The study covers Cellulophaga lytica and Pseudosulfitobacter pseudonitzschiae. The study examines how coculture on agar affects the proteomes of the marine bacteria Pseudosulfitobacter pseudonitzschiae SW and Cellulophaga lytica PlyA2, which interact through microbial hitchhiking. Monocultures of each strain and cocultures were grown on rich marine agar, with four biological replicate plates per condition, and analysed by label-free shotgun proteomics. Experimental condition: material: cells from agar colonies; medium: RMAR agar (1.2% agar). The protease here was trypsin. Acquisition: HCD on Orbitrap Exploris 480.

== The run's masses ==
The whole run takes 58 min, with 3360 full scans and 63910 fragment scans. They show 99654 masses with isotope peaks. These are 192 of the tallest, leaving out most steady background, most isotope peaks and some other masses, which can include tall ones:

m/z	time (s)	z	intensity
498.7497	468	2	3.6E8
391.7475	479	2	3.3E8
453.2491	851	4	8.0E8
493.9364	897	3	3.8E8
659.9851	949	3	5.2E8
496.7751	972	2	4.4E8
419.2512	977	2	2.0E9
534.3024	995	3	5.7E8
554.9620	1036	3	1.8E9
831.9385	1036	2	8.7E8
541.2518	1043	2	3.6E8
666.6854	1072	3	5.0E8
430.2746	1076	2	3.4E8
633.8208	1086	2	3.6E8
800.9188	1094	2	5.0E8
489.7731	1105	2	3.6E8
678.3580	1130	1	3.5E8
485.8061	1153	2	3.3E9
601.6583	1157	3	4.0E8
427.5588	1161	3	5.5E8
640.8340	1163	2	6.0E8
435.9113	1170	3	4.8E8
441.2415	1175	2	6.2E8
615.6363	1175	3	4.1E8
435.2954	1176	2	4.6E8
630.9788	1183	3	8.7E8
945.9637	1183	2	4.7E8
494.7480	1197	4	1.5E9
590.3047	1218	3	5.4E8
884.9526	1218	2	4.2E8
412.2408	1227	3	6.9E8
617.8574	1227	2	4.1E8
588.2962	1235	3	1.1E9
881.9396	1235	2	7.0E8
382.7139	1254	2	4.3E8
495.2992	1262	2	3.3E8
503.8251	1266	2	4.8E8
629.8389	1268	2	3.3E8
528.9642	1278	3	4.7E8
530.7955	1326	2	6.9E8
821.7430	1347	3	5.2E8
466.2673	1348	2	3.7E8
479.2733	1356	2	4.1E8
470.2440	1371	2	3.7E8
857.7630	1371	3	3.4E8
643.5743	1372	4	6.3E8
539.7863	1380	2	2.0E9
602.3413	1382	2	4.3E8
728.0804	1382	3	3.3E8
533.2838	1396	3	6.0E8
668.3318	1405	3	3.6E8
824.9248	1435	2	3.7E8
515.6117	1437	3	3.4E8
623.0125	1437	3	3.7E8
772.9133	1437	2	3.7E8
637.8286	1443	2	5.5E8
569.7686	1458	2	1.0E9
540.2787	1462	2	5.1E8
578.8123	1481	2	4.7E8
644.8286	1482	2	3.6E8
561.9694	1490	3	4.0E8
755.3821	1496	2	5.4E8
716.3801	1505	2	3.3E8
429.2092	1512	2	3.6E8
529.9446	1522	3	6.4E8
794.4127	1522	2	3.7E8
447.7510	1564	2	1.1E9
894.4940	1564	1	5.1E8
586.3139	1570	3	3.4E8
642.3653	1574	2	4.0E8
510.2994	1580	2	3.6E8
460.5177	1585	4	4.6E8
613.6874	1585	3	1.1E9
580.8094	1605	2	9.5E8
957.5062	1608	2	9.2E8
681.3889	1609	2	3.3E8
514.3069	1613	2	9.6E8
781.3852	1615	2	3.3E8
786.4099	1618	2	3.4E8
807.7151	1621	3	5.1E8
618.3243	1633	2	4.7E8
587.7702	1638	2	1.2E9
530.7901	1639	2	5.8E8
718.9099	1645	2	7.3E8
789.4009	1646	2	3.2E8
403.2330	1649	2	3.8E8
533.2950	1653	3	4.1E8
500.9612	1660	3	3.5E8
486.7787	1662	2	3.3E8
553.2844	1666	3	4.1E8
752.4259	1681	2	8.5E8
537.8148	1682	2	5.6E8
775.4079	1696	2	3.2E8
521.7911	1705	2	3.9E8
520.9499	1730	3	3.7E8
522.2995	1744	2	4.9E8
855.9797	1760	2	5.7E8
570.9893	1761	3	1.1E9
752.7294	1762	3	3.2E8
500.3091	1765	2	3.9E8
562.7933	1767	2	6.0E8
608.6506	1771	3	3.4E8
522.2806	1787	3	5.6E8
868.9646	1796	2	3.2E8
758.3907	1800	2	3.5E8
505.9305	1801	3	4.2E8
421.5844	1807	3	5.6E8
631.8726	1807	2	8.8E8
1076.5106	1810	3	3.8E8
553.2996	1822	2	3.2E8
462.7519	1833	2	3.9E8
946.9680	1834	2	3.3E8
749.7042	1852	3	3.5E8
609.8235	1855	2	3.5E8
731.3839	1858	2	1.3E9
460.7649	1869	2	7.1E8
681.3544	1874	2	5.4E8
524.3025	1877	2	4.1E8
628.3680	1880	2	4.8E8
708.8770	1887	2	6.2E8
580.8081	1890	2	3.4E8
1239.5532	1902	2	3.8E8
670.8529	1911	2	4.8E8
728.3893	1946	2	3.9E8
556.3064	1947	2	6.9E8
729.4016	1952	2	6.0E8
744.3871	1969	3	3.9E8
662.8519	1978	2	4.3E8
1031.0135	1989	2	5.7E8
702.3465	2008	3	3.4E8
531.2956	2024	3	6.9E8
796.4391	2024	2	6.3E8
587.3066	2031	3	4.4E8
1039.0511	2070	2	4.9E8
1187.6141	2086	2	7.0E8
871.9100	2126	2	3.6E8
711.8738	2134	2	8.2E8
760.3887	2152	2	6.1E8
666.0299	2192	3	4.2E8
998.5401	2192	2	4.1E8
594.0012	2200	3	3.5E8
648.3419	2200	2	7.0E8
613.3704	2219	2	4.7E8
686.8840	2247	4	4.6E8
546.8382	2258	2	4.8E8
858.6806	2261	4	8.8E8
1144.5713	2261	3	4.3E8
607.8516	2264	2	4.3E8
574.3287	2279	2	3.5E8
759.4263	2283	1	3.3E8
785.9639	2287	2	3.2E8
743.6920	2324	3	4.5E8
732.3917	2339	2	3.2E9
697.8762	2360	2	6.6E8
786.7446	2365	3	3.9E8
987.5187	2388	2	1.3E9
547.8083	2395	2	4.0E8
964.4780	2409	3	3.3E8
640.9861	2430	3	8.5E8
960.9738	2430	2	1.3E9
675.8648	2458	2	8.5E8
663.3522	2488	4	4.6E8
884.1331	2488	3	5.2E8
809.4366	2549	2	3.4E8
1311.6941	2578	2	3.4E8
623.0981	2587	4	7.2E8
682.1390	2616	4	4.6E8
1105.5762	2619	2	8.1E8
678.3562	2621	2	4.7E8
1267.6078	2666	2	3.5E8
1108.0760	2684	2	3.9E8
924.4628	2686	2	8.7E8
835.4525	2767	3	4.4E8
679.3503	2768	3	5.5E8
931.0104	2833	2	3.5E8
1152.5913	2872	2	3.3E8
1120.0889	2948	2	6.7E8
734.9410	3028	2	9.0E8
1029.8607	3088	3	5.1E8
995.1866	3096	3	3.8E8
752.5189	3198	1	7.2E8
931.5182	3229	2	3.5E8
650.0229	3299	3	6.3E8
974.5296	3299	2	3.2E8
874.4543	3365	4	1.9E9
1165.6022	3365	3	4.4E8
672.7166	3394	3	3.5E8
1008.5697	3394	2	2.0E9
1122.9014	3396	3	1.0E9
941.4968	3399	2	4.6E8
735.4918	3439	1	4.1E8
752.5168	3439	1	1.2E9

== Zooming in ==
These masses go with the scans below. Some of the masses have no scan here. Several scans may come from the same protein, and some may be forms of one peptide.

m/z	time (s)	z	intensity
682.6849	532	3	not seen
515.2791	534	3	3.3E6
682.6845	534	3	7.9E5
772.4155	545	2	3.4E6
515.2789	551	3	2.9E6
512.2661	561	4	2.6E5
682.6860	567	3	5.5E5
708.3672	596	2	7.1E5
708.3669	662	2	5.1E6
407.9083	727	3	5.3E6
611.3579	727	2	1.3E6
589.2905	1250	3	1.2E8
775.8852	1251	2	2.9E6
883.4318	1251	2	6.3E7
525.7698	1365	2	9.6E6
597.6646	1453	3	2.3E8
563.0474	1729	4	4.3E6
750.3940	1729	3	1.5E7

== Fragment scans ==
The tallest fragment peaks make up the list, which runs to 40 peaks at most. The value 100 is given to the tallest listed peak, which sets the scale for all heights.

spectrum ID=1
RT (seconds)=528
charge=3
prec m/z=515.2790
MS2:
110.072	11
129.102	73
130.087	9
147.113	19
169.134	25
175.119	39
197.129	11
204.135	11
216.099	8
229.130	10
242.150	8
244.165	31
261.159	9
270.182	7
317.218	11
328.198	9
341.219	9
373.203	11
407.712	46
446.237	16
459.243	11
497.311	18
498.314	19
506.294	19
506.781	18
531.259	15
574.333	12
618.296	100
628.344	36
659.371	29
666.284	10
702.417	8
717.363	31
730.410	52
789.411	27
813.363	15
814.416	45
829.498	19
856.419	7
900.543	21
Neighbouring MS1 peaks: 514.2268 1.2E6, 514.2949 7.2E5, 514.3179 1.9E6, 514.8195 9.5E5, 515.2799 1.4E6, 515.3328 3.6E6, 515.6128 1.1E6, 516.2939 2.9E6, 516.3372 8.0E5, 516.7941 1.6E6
Peak annotations: 175.119 y1 +R | 531.259 y4 +NNQ | 618.296 y5 +S | 717.363 y6 +V | 814.416 y7 +P | 407.712 y7(2+) | 659.371 b7 | 730.410 b8 +A | 702.417 a8 | 169.134 internal-PV-CO | 197.129 internal-PV | 216.099 internal-SAG
Top hit: KLTTSAGAPVSNNQR
Confidence: 0.90
Source protein: catalase (Celly_3031, F0RDA6)

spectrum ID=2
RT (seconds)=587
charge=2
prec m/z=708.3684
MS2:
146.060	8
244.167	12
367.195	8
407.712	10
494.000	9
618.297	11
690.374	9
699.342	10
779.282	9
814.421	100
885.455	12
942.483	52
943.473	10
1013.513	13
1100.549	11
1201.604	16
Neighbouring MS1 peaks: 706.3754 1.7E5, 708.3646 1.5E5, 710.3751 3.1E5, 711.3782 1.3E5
Relative to scan 1, this peptide measures about 128.09 Da lighter. Recurring here: that scan's y5, y7 and y7(2+).
Peak annotations: 618.297 y5 | 814.421 y7 +PV | 407.712 y7(2+) | 942.483 y9 +GA | 1013.513 y10 +A | 1100.549 y11 +S | 1201.604 y12 +T
Top hit: LTTSAGAPVSNNQR
Confidence: 0.99
Source protein: catalase (Celly_3031, F0RDA6)

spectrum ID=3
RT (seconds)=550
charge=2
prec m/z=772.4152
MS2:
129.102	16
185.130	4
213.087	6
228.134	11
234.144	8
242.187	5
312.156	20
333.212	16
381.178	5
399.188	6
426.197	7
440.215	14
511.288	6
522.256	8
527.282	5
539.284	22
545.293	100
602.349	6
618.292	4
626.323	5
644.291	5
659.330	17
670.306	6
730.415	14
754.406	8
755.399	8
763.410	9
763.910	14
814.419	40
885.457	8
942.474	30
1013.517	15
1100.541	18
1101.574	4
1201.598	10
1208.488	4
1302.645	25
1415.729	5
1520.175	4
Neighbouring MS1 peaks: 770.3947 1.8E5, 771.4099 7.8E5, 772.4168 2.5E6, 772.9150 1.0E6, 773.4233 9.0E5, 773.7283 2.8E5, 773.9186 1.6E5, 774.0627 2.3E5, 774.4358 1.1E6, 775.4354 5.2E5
Same neutral mass as scan 1, in a different charge state and at about the same time. Recurring here: scan 1's b8, y5 and y7.
Peak annotations: 618.292 y5 | 814.419 y7 +PV | 885.457 y8 +A | 942.474 y9 +G | 1013.517 y10 +A | 1100.541 y11 +S | 1201.598 y12 +T | 1302.645 y13 +T | 1415.729 y14 +L | 242.187 b2 +KL | 602.349 b6 | 730.415 b8 +GA | 763.410 p-H2O(2+) | 763.910 p-NH3(2+)
Top hit: KLTTSAGAPVSNNQR
Confidence: 0.99
Source protein: catalase (Celly_3031, F0RDA6)

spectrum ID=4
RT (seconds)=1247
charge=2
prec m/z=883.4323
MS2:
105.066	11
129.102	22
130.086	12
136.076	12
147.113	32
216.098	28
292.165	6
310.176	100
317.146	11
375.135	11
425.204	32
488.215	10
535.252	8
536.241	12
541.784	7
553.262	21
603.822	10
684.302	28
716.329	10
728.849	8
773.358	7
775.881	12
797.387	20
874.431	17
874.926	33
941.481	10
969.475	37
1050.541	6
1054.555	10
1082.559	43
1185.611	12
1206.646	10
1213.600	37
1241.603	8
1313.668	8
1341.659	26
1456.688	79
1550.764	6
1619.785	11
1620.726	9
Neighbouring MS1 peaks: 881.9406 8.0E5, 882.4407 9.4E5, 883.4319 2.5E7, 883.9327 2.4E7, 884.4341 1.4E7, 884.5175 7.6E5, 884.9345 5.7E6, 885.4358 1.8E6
Peak annotations: 147.113 y1 +K | 310.176 y2 +Y | 425.204 y3 +D | 553.262 y4 +Q | 684.302 y5 +M | 797.387 y6 +L | 603.822 y10(2+) | 1550.764 y14 | 775.881 y14(2+) | 216.098 b2 +SQ | 317.146 b3 +T | 716.329 b7 | 773.358 b8 +G | 969.475 b10 +PV | 1082.559 b11 +L | 541.784 b11(2+) | 1213.600 b12 +M | 1341.659 b13 +Q | 1456.688 b14 +D | 728.849 b14(2+) | 129.102 y1-H2O | 130.086 y1-NH3 | 292.165 y2-H2O | 535.252 y4-H2O | 536.241 y4-NH3 | 941.481 a10 | 1185.611 a12 | 1313.668 a13 | 874.431 p-H2O(2+) | 375.135 internal-MQD | 488.215 internal-LMQD | 136.076 Imm-Y | 874.926 p-H2O(2+) 13C
Top hit: SQTAGDRGPVLMQDYK
Confidence: 0.99
Source protein: catalase (Celly_3031, F0RDA6)

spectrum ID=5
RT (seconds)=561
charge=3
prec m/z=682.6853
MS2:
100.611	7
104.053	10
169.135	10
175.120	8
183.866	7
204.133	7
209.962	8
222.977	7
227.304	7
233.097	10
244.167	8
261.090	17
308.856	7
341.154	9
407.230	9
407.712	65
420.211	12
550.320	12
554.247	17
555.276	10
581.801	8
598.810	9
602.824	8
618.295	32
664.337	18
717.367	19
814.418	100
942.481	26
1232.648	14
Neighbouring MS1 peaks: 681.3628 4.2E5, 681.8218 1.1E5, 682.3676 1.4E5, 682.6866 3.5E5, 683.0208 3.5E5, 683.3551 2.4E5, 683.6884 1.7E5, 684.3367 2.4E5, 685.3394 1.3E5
Compared with scan 3, this peptide measures about 502.22 Da heavier. The peaks in common include scan 3's y5, y7 and y9. Moved by the same mass: that scan's b8 to 1232.648 (b12 here).
Peak annotations: 175.120 y1 +R | 618.295 y5 | 717.367 y6 +V | 814.418 y7 +P | 407.712 y7(2+) | 942.481 y9 +GA | 261.090 b2 +ME | 1232.648 b12 | 233.097 a2 | 104.053 Imm-M
Top hit: MENKKLTTSAGAPVSNNQR
Confidence: 0.90
Source protein: catalase (Celly_3031, F0RDA6)

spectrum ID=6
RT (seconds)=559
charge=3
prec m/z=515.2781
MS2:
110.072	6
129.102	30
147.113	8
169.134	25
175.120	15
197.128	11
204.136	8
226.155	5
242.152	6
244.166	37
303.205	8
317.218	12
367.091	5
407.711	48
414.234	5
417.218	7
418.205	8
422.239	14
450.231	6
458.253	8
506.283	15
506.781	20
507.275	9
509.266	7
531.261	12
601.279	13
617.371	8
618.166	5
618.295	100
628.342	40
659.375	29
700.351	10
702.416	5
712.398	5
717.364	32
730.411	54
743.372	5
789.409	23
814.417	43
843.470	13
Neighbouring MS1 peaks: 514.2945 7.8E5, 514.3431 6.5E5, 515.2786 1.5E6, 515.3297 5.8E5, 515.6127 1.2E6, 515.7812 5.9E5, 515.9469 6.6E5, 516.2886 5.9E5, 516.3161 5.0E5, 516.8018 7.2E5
Same precursor as scan 1. Recurring here: scan 1's b7, b8, y1, y4, y5, y6, y7 and y7(2+).
Peak annotations: 175.120 y1 +R | 417.218 y3 +NQ | 531.261 y4 +N | 618.295 y5 +S | 717.364 y6 +V | 814.417 y7 +P | 407.711 y7(2+) | 659.375 b7 | 730.411 b8 +A | 414.234 b9(2+) +P | 507.275 b11(2+) +VS | 601.279 y5-NH3 | 712.398 b8-H2O | 702.416 a8 | 509.266 p-H2O(3+) | 169.134 internal-PV-CO | 197.128 internal-PV
Top hit: KLTTSAGAPVSNNQR
Confidence: 0.99
Source protein: catalase (Celly_3031, F0RDA6)

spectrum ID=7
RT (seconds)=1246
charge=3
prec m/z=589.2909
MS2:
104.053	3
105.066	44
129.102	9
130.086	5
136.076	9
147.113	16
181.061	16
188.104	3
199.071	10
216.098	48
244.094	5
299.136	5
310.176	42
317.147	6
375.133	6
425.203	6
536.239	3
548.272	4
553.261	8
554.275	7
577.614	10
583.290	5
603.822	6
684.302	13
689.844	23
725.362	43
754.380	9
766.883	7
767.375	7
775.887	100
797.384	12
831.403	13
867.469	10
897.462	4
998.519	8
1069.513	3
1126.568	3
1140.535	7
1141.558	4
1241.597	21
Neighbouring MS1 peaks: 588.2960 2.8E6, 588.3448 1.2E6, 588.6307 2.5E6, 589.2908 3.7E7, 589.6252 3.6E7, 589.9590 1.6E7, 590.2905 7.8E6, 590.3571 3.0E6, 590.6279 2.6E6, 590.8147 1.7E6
Same neutral mass as scan 4, at another charge and at about the same time. Recurring here: scan 4's y1, y2, y3, y4, y5, y6, y10(2+) and y14(2+).
Peak annotations: 147.113 y1 +K | 310.176 y2 +Y | 425.203 y3 +D | 553.261 y4 +Q | 684.302 y5 +M | 797.384 y6 +L | 603.822 y10(2+) | 689.844 y12(2+) +GD | 725.362 y13(2+) +A | 775.887 y14(2+) +T | 216.098 b2 +SQ | 317.147 b3 +T | 129.102 y1-H2O | 130.086 y1-NH3 | 536.239 y4-NH3 | 766.883 y14-H2O(2+) | 767.375 y14-NH3(2+) | 831.403 y15-NH3(2+) | 199.071 b2-NH3 | 299.136 b3-H2O | 188.104 a2 | 583.290 p-H2O(3+) | 244.094 internal-QD | 375.133 internal-MQD | 104.053 Imm-M | 136.076 Imm-Y
Top hit: SQTAGDRGPVLMQDYK
Confidence: 0.99
Source protein: catalase (Celly_3031, F0RDA6)

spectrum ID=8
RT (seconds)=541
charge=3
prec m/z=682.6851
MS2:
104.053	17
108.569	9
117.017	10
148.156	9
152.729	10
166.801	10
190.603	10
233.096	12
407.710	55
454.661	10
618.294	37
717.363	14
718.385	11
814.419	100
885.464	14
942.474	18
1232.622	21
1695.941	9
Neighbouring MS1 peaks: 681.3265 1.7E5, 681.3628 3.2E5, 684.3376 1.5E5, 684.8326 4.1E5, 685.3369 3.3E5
The same precursor as scan 5 and at about the same time. Recurring here: scan 5's b12, y5, y6, y7, y7(2+) and y9.
Peak annotations: 618.294 y5 | 717.363 y6 +V | 814.419 y7 +P | 407.710 y7(2+) | 885.464 y8 +A | 942.474 y9 +G | 1232.622 b12 | 233.096 a2 | 104.053 Imm-M
Top hit: MENKKLTTSAGAPVSNNQR
Confidence: 0.90
Source protein: catalase (Celly_3031, F0RDA6)

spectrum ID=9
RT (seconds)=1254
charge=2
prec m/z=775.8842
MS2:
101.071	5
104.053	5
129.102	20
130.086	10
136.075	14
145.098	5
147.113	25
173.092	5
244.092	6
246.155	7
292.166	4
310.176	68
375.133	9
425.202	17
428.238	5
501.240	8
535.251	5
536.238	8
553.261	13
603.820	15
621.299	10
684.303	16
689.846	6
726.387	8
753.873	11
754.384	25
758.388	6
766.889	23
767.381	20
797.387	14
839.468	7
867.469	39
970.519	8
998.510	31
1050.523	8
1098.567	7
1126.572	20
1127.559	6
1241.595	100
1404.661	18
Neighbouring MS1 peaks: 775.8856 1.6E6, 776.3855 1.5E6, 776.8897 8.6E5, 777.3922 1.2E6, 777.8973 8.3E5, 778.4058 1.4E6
Against scan 4, the neutral mass is about 215.10 Da lighter. The two peak together, so the shorter may have broken off the longer in the ion source. Shared peaks include that scan's y1, y2, y3, y4, y5, y6 and y10(2+). Moved by the same mass: that scan's b7 to 501.240 (b5 here), b10 to 754.384 (b8 here), b11 to 867.469 (b9 here), b12 to 998.510 (b10 here), b13 to 1126.572 (b11 here).
Peak annotations: 147.113 y1 +K | 310.176 y2 +Y | 425.202 y3 +D | 553.261 y4 +Q | 684.303 y5 +M | 797.387 y6 +L | 1050.523 y9 +GPV | 603.820 y10(2+) +R | 689.846 y12(2+) +GD | 173.092 b2 +TA | 501.240 b5 +GDR | 754.384 b8 +GPV | 867.469 b9 +L | 998.510 b10 +M | 1126.572 b11 +Q | 1241.595 b12 +D | 621.299 b12(2+) | 1404.661 b13 +Y | 129.102 y1-H2O | 130.086 y1-NH3 | 292.166 y2-H2O | 535.251 y4-H2O | 536.238 y4-NH3 | 145.098 a2 | 726.387 a8 | 839.468 a9 | 970.519 a10 | 1098.567 a11 | 767.381 p-NH3(2+) | 244.092 internal-QD | 375.133 internal-MQD | 101.071 Imm-Q | 104.053 Imm-M | 136.075 Imm-Y
Top hit: TAGDRGPVLMQDYK
Confidence: 0.99
Source protein: catalase (Celly_3031, F0RDA6)

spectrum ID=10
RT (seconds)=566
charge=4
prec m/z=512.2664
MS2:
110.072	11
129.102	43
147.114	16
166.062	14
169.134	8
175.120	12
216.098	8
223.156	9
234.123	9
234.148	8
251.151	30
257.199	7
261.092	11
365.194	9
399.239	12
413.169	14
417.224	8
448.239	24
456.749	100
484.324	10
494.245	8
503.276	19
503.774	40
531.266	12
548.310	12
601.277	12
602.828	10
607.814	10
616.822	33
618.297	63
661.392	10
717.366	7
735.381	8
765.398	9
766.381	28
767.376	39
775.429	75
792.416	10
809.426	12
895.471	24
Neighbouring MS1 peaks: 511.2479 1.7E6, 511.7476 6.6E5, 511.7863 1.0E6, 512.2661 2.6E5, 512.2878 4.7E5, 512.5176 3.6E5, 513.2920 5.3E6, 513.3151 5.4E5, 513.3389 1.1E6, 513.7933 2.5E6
Same neutral mass as scan 5, at another charge and at about the same time. Shared peaks include that scan's b2, y1, y5 and y6.
Peak annotations: 175.120 y1 +R | 417.224 y3 +NQ | 531.266 y4 +N | 618.297 y5 +S | 717.366 y6 +V | 261.092 b2 +ME | 616.822 b12(2+) | 601.277 y5-NH3 | 607.814 b12-H2O(2+) | 216.098 internal-SAG | 484.324 internal-NKKL
Top hit: MENKKLTTSAGAPVSNNQR
Confidence: 0.90
Source protein: catalase (Celly_3031, F0RDA6)

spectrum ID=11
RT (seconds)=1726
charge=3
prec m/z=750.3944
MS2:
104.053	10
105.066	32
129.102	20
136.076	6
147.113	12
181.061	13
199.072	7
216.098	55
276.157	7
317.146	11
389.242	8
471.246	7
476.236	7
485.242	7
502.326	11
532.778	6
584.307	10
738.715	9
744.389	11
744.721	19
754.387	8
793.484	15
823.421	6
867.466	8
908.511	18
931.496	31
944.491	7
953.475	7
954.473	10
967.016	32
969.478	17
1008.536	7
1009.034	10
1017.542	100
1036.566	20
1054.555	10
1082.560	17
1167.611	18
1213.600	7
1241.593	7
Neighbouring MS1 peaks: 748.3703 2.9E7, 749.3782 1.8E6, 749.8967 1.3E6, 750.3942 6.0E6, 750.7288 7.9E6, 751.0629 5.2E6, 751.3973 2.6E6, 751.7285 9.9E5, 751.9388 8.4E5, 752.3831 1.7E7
Compared with scan 7, this peptide measures about 483.31 Da heavier. Recurring here: that scan's b2, b3 and y1. Moved by the same mass, divided by the ion's charge: scan 7's y2 to 793.484 (y6 here), y3 to 908.511 (y7 here), y4 to 1036.566 (y8 here), y5 to 1167.611 (y9 here), y12(2+) to 931.496 (y16(2+) here).
Peak annotations: 147.113 y1 +K | 276.157 y2 +E | 389.242 y3 +L | 502.326 y4 +L | 793.484 y6 +YK | 908.511 y7 +D | 1036.566 y8 +Q | 1167.611 y9 +M | 584.307 y9(2+) | 931.496 y16(2+) | 967.016 y17(2+) +A | 1017.542 y18(2+) +T | 216.098 b2 +SQ | 317.146 b3 +T | 969.478 b10 | 485.242 b10(2+) | 1082.560 b11 +L | 1213.600 b12 +M | 129.102 y1-H2O | 1008.536 y18-H2O(2+) | 1009.034 y18-NH3(2+) | 199.072 b2-NH3 | 476.236 b10-H2O(2+) | 532.778 b11-H2O(2+) | 744.389 p-H2O(3+) | 744.721 p-NH3(3+) | 104.053 Imm-M | 136.076 Imm-Y
Top hit: SQTAGDRGPVLMQDYKLLEK
Confidence: 0.99
Source protein: catalase (Celly_3031, F0RDA6)

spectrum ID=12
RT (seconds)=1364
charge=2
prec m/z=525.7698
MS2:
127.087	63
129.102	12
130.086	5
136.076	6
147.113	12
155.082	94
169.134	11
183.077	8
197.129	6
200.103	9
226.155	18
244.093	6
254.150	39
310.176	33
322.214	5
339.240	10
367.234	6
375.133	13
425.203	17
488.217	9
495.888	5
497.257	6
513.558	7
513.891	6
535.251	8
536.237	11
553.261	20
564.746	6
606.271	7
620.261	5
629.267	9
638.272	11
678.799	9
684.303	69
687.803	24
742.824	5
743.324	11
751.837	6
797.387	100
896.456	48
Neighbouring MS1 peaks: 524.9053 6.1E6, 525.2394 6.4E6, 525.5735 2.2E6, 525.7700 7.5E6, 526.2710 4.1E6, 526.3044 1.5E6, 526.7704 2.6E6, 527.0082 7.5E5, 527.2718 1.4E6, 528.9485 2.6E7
Relative to scan 9, this peptide measures about 500.23 Da lighter. The peaks in common include that scan's y1, y2, y3, y4, y5 and y6. Shifted by that mass: scan 9's b8 to 254.150 (b3 here), b9 to 367.234 (b4 here).
Peak annotations: 147.113 y1 +K | 310.176 y2 +Y | 425.203 y3 +D | 553.261 y4 +Q | 684.303 y5 +M | 797.387 y6 +L | 896.456 y7 +V | 497.257 y8(2+) +P | 155.082 b2 +GP | 254.150 b3 +V | 367.234 b4 +L | 129.102 y1-H2O | 130.086 y1-NH3 | 535.251 y4-H2O | 536.237 y4-NH3 | 127.087 a2 | 226.155 a3 | 339.240 a4 | 169.134 internal-PV-CO | 197.129 internal-PV | 244.093 internal-QD | 375.133 internal-MQD | 488.217 internal-LMQD | 136.076 Imm-Y
Top hit: GPVLMQDYK
Confidence: 0.99
Source protein: catalase (Celly_3031, F0RDA6)

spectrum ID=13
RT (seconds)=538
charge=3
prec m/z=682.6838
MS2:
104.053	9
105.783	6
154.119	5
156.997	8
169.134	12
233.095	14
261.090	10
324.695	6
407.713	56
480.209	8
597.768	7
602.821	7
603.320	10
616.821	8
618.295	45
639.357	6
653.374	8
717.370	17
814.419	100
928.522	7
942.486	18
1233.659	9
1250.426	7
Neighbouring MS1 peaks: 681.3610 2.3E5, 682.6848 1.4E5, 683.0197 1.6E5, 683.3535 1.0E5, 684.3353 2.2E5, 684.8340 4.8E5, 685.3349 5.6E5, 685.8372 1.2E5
Same precursor as scan 8 and at about the same time. Shared peaks include scan 8's y5, y6, y7, y7(2+) and y9.
Peak annotations: 618.295 y5 | 717.370 y6 +V | 814.419 y7 +P | 407.713 y7(2+) | 942.486 y9 +GA | 261.090 b2 +ME | 616.821 b12(2+) | 233.095 a2 | 104.053 Imm-M
Top hit: MENKKLTTSAGAPVSNNQR
Confidence: 0.90
Source protein: catalase (Celly_3031, F0RDA6)

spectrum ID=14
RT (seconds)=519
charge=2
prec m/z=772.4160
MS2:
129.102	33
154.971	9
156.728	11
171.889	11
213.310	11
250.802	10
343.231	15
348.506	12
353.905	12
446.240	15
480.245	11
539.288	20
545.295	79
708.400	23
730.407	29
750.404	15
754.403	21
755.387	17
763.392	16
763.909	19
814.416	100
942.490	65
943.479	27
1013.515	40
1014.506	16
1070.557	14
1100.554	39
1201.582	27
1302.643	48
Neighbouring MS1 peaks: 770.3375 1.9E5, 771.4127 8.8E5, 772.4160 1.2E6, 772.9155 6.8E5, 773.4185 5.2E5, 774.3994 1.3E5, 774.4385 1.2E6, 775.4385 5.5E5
The same precursor as scan 3. Recurring here: that scan's b8, y7, y9, y10, y11, y12 and y13.
Peak annotations: 814.416 y7 | 942.490 y9 +GA | 1013.515 y10 +A | 1100.554 y11 +S | 1201.582 y12 +T | 1302.643 y13 +T | 343.231 b3 +KLT | 730.407 b8 | 763.909 p-NH3(2+)
Top hit: KLTTSAGAPVSNNQR
Confidence: 0.90
Source protein: catalase (Celly_3031, F0RDA6)

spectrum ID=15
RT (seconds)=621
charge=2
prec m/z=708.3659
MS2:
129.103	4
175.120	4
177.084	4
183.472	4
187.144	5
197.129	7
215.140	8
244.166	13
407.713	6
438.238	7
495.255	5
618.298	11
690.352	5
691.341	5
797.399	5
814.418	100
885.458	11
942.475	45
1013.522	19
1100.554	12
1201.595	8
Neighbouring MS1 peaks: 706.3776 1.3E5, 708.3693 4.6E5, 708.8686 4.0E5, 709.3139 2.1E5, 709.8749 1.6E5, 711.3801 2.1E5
Same precursor as scan 2. Recurring here: scan 2's y5, y7, y7(2+), y9, y10, y11 and y12.
Peak annotations: 175.120 y1 +R | 618.298 y5 | 814.418 y7 +PV | 407.713 y7(2+) | 942.475 y9 +GA | 1013.522 y10 +A | 1100.554 y11 +S | 1201.595 y12 +T | 215.140 b2 +LT | 797.399 y7-NH3 | 197.129 b2-H2O | 187.144 a2
Top hit: LTTSAGAPVSNNQR
Confidence: 0.99
Source protein: catalase (Celly_3031, F0RDA6)

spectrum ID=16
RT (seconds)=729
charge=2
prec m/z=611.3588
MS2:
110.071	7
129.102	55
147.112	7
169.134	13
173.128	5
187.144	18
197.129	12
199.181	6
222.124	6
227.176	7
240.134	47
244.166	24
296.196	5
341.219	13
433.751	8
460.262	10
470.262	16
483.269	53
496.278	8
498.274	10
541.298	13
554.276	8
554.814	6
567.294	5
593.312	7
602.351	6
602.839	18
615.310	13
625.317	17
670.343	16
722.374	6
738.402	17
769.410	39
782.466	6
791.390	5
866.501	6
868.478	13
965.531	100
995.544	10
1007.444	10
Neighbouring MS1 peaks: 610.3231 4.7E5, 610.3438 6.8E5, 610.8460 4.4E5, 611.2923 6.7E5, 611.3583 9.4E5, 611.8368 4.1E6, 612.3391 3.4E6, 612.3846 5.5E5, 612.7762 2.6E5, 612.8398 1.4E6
Peak annotations: 554.276 y4 | 625.317 y5 +A | 738.402 y6 +L | 866.501 y7 +K | 433.751 y7(2+) | 995.544 y8 +E | 498.274 y8(2+) | 554.814 y9(2+) +L | 227.176 b2 +LL | 199.181 a2 | 602.351 p-H2O(2+) | 602.839 p-NH3(2+) | 110.071 Imm-H
Top hit: LLEKLAHQNR
Confidence: 0.99
Source protein: catalase (Celly_3031, F0RDA6)
Probably mixed in: EKPVVEAPEPK [z=2] - 147.112 y1 | 244.166 y2 | 470.262 y4 | 541.298 y5 | 670.343 y6 | 769.410 y7 | 868.478 y8 | 965.531 y9

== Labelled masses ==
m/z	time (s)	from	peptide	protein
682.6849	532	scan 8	MENKKLTTSAGAPVSNNQR	catalase (F0RDA6)
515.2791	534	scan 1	KLTTSAGAPVSNNQR	catalase (F0RDA6)
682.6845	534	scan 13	MENKKLTTSAGAPVSNNQR	catalase (F0RDA6)
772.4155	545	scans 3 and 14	KLTTSAGAPVSNNQR	catalase (F0RDA6)
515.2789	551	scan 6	KLTTSAGAPVSNNQR	catalase (F0RDA6)
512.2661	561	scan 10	MENKKLTTSAGAPVSNNQR	catalase (F0RDA6)
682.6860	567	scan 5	MENKKLTTSAGAPVSNNQR	catalase (F0RDA6)
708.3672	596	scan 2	LTTSAGAPVSNNQR	catalase (F0RDA6)
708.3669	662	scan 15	LTTSAGAPVSNNQR	catalase (F0RDA6)
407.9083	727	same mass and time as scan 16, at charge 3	LLEKLAHQNR	catalase (F0RDA6)
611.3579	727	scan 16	LLEKLAHQNR	catalase (F0RDA6)
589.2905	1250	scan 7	SQTAGDRGPVLMQDYK	catalase (F0RDA6)
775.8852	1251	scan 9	TAGDRGPVLMQDYK	catalase (F0RDA6)
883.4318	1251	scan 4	SQTAGDRGPVLMQDYK	catalase (F0RDA6)
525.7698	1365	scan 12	GPVLMQDYK	catalase (F0RDA6)
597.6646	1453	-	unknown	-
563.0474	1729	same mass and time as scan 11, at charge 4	SQTAGDRGPVLMQDYKLLEK	catalase (F0RDA6)
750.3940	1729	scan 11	SQTAGDRGPVLMQDYKLLEK	catalase (F0RDA6)

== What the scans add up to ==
- Scans 1, 2, 3, 4, 5, 6, 7, 8, 9, 10, 11, 12, 13, 14, 15 and 16: 8 peptides of catalase (Celly_3031, F0RDA6). These scans cover residues 1-45 of its 485 residues.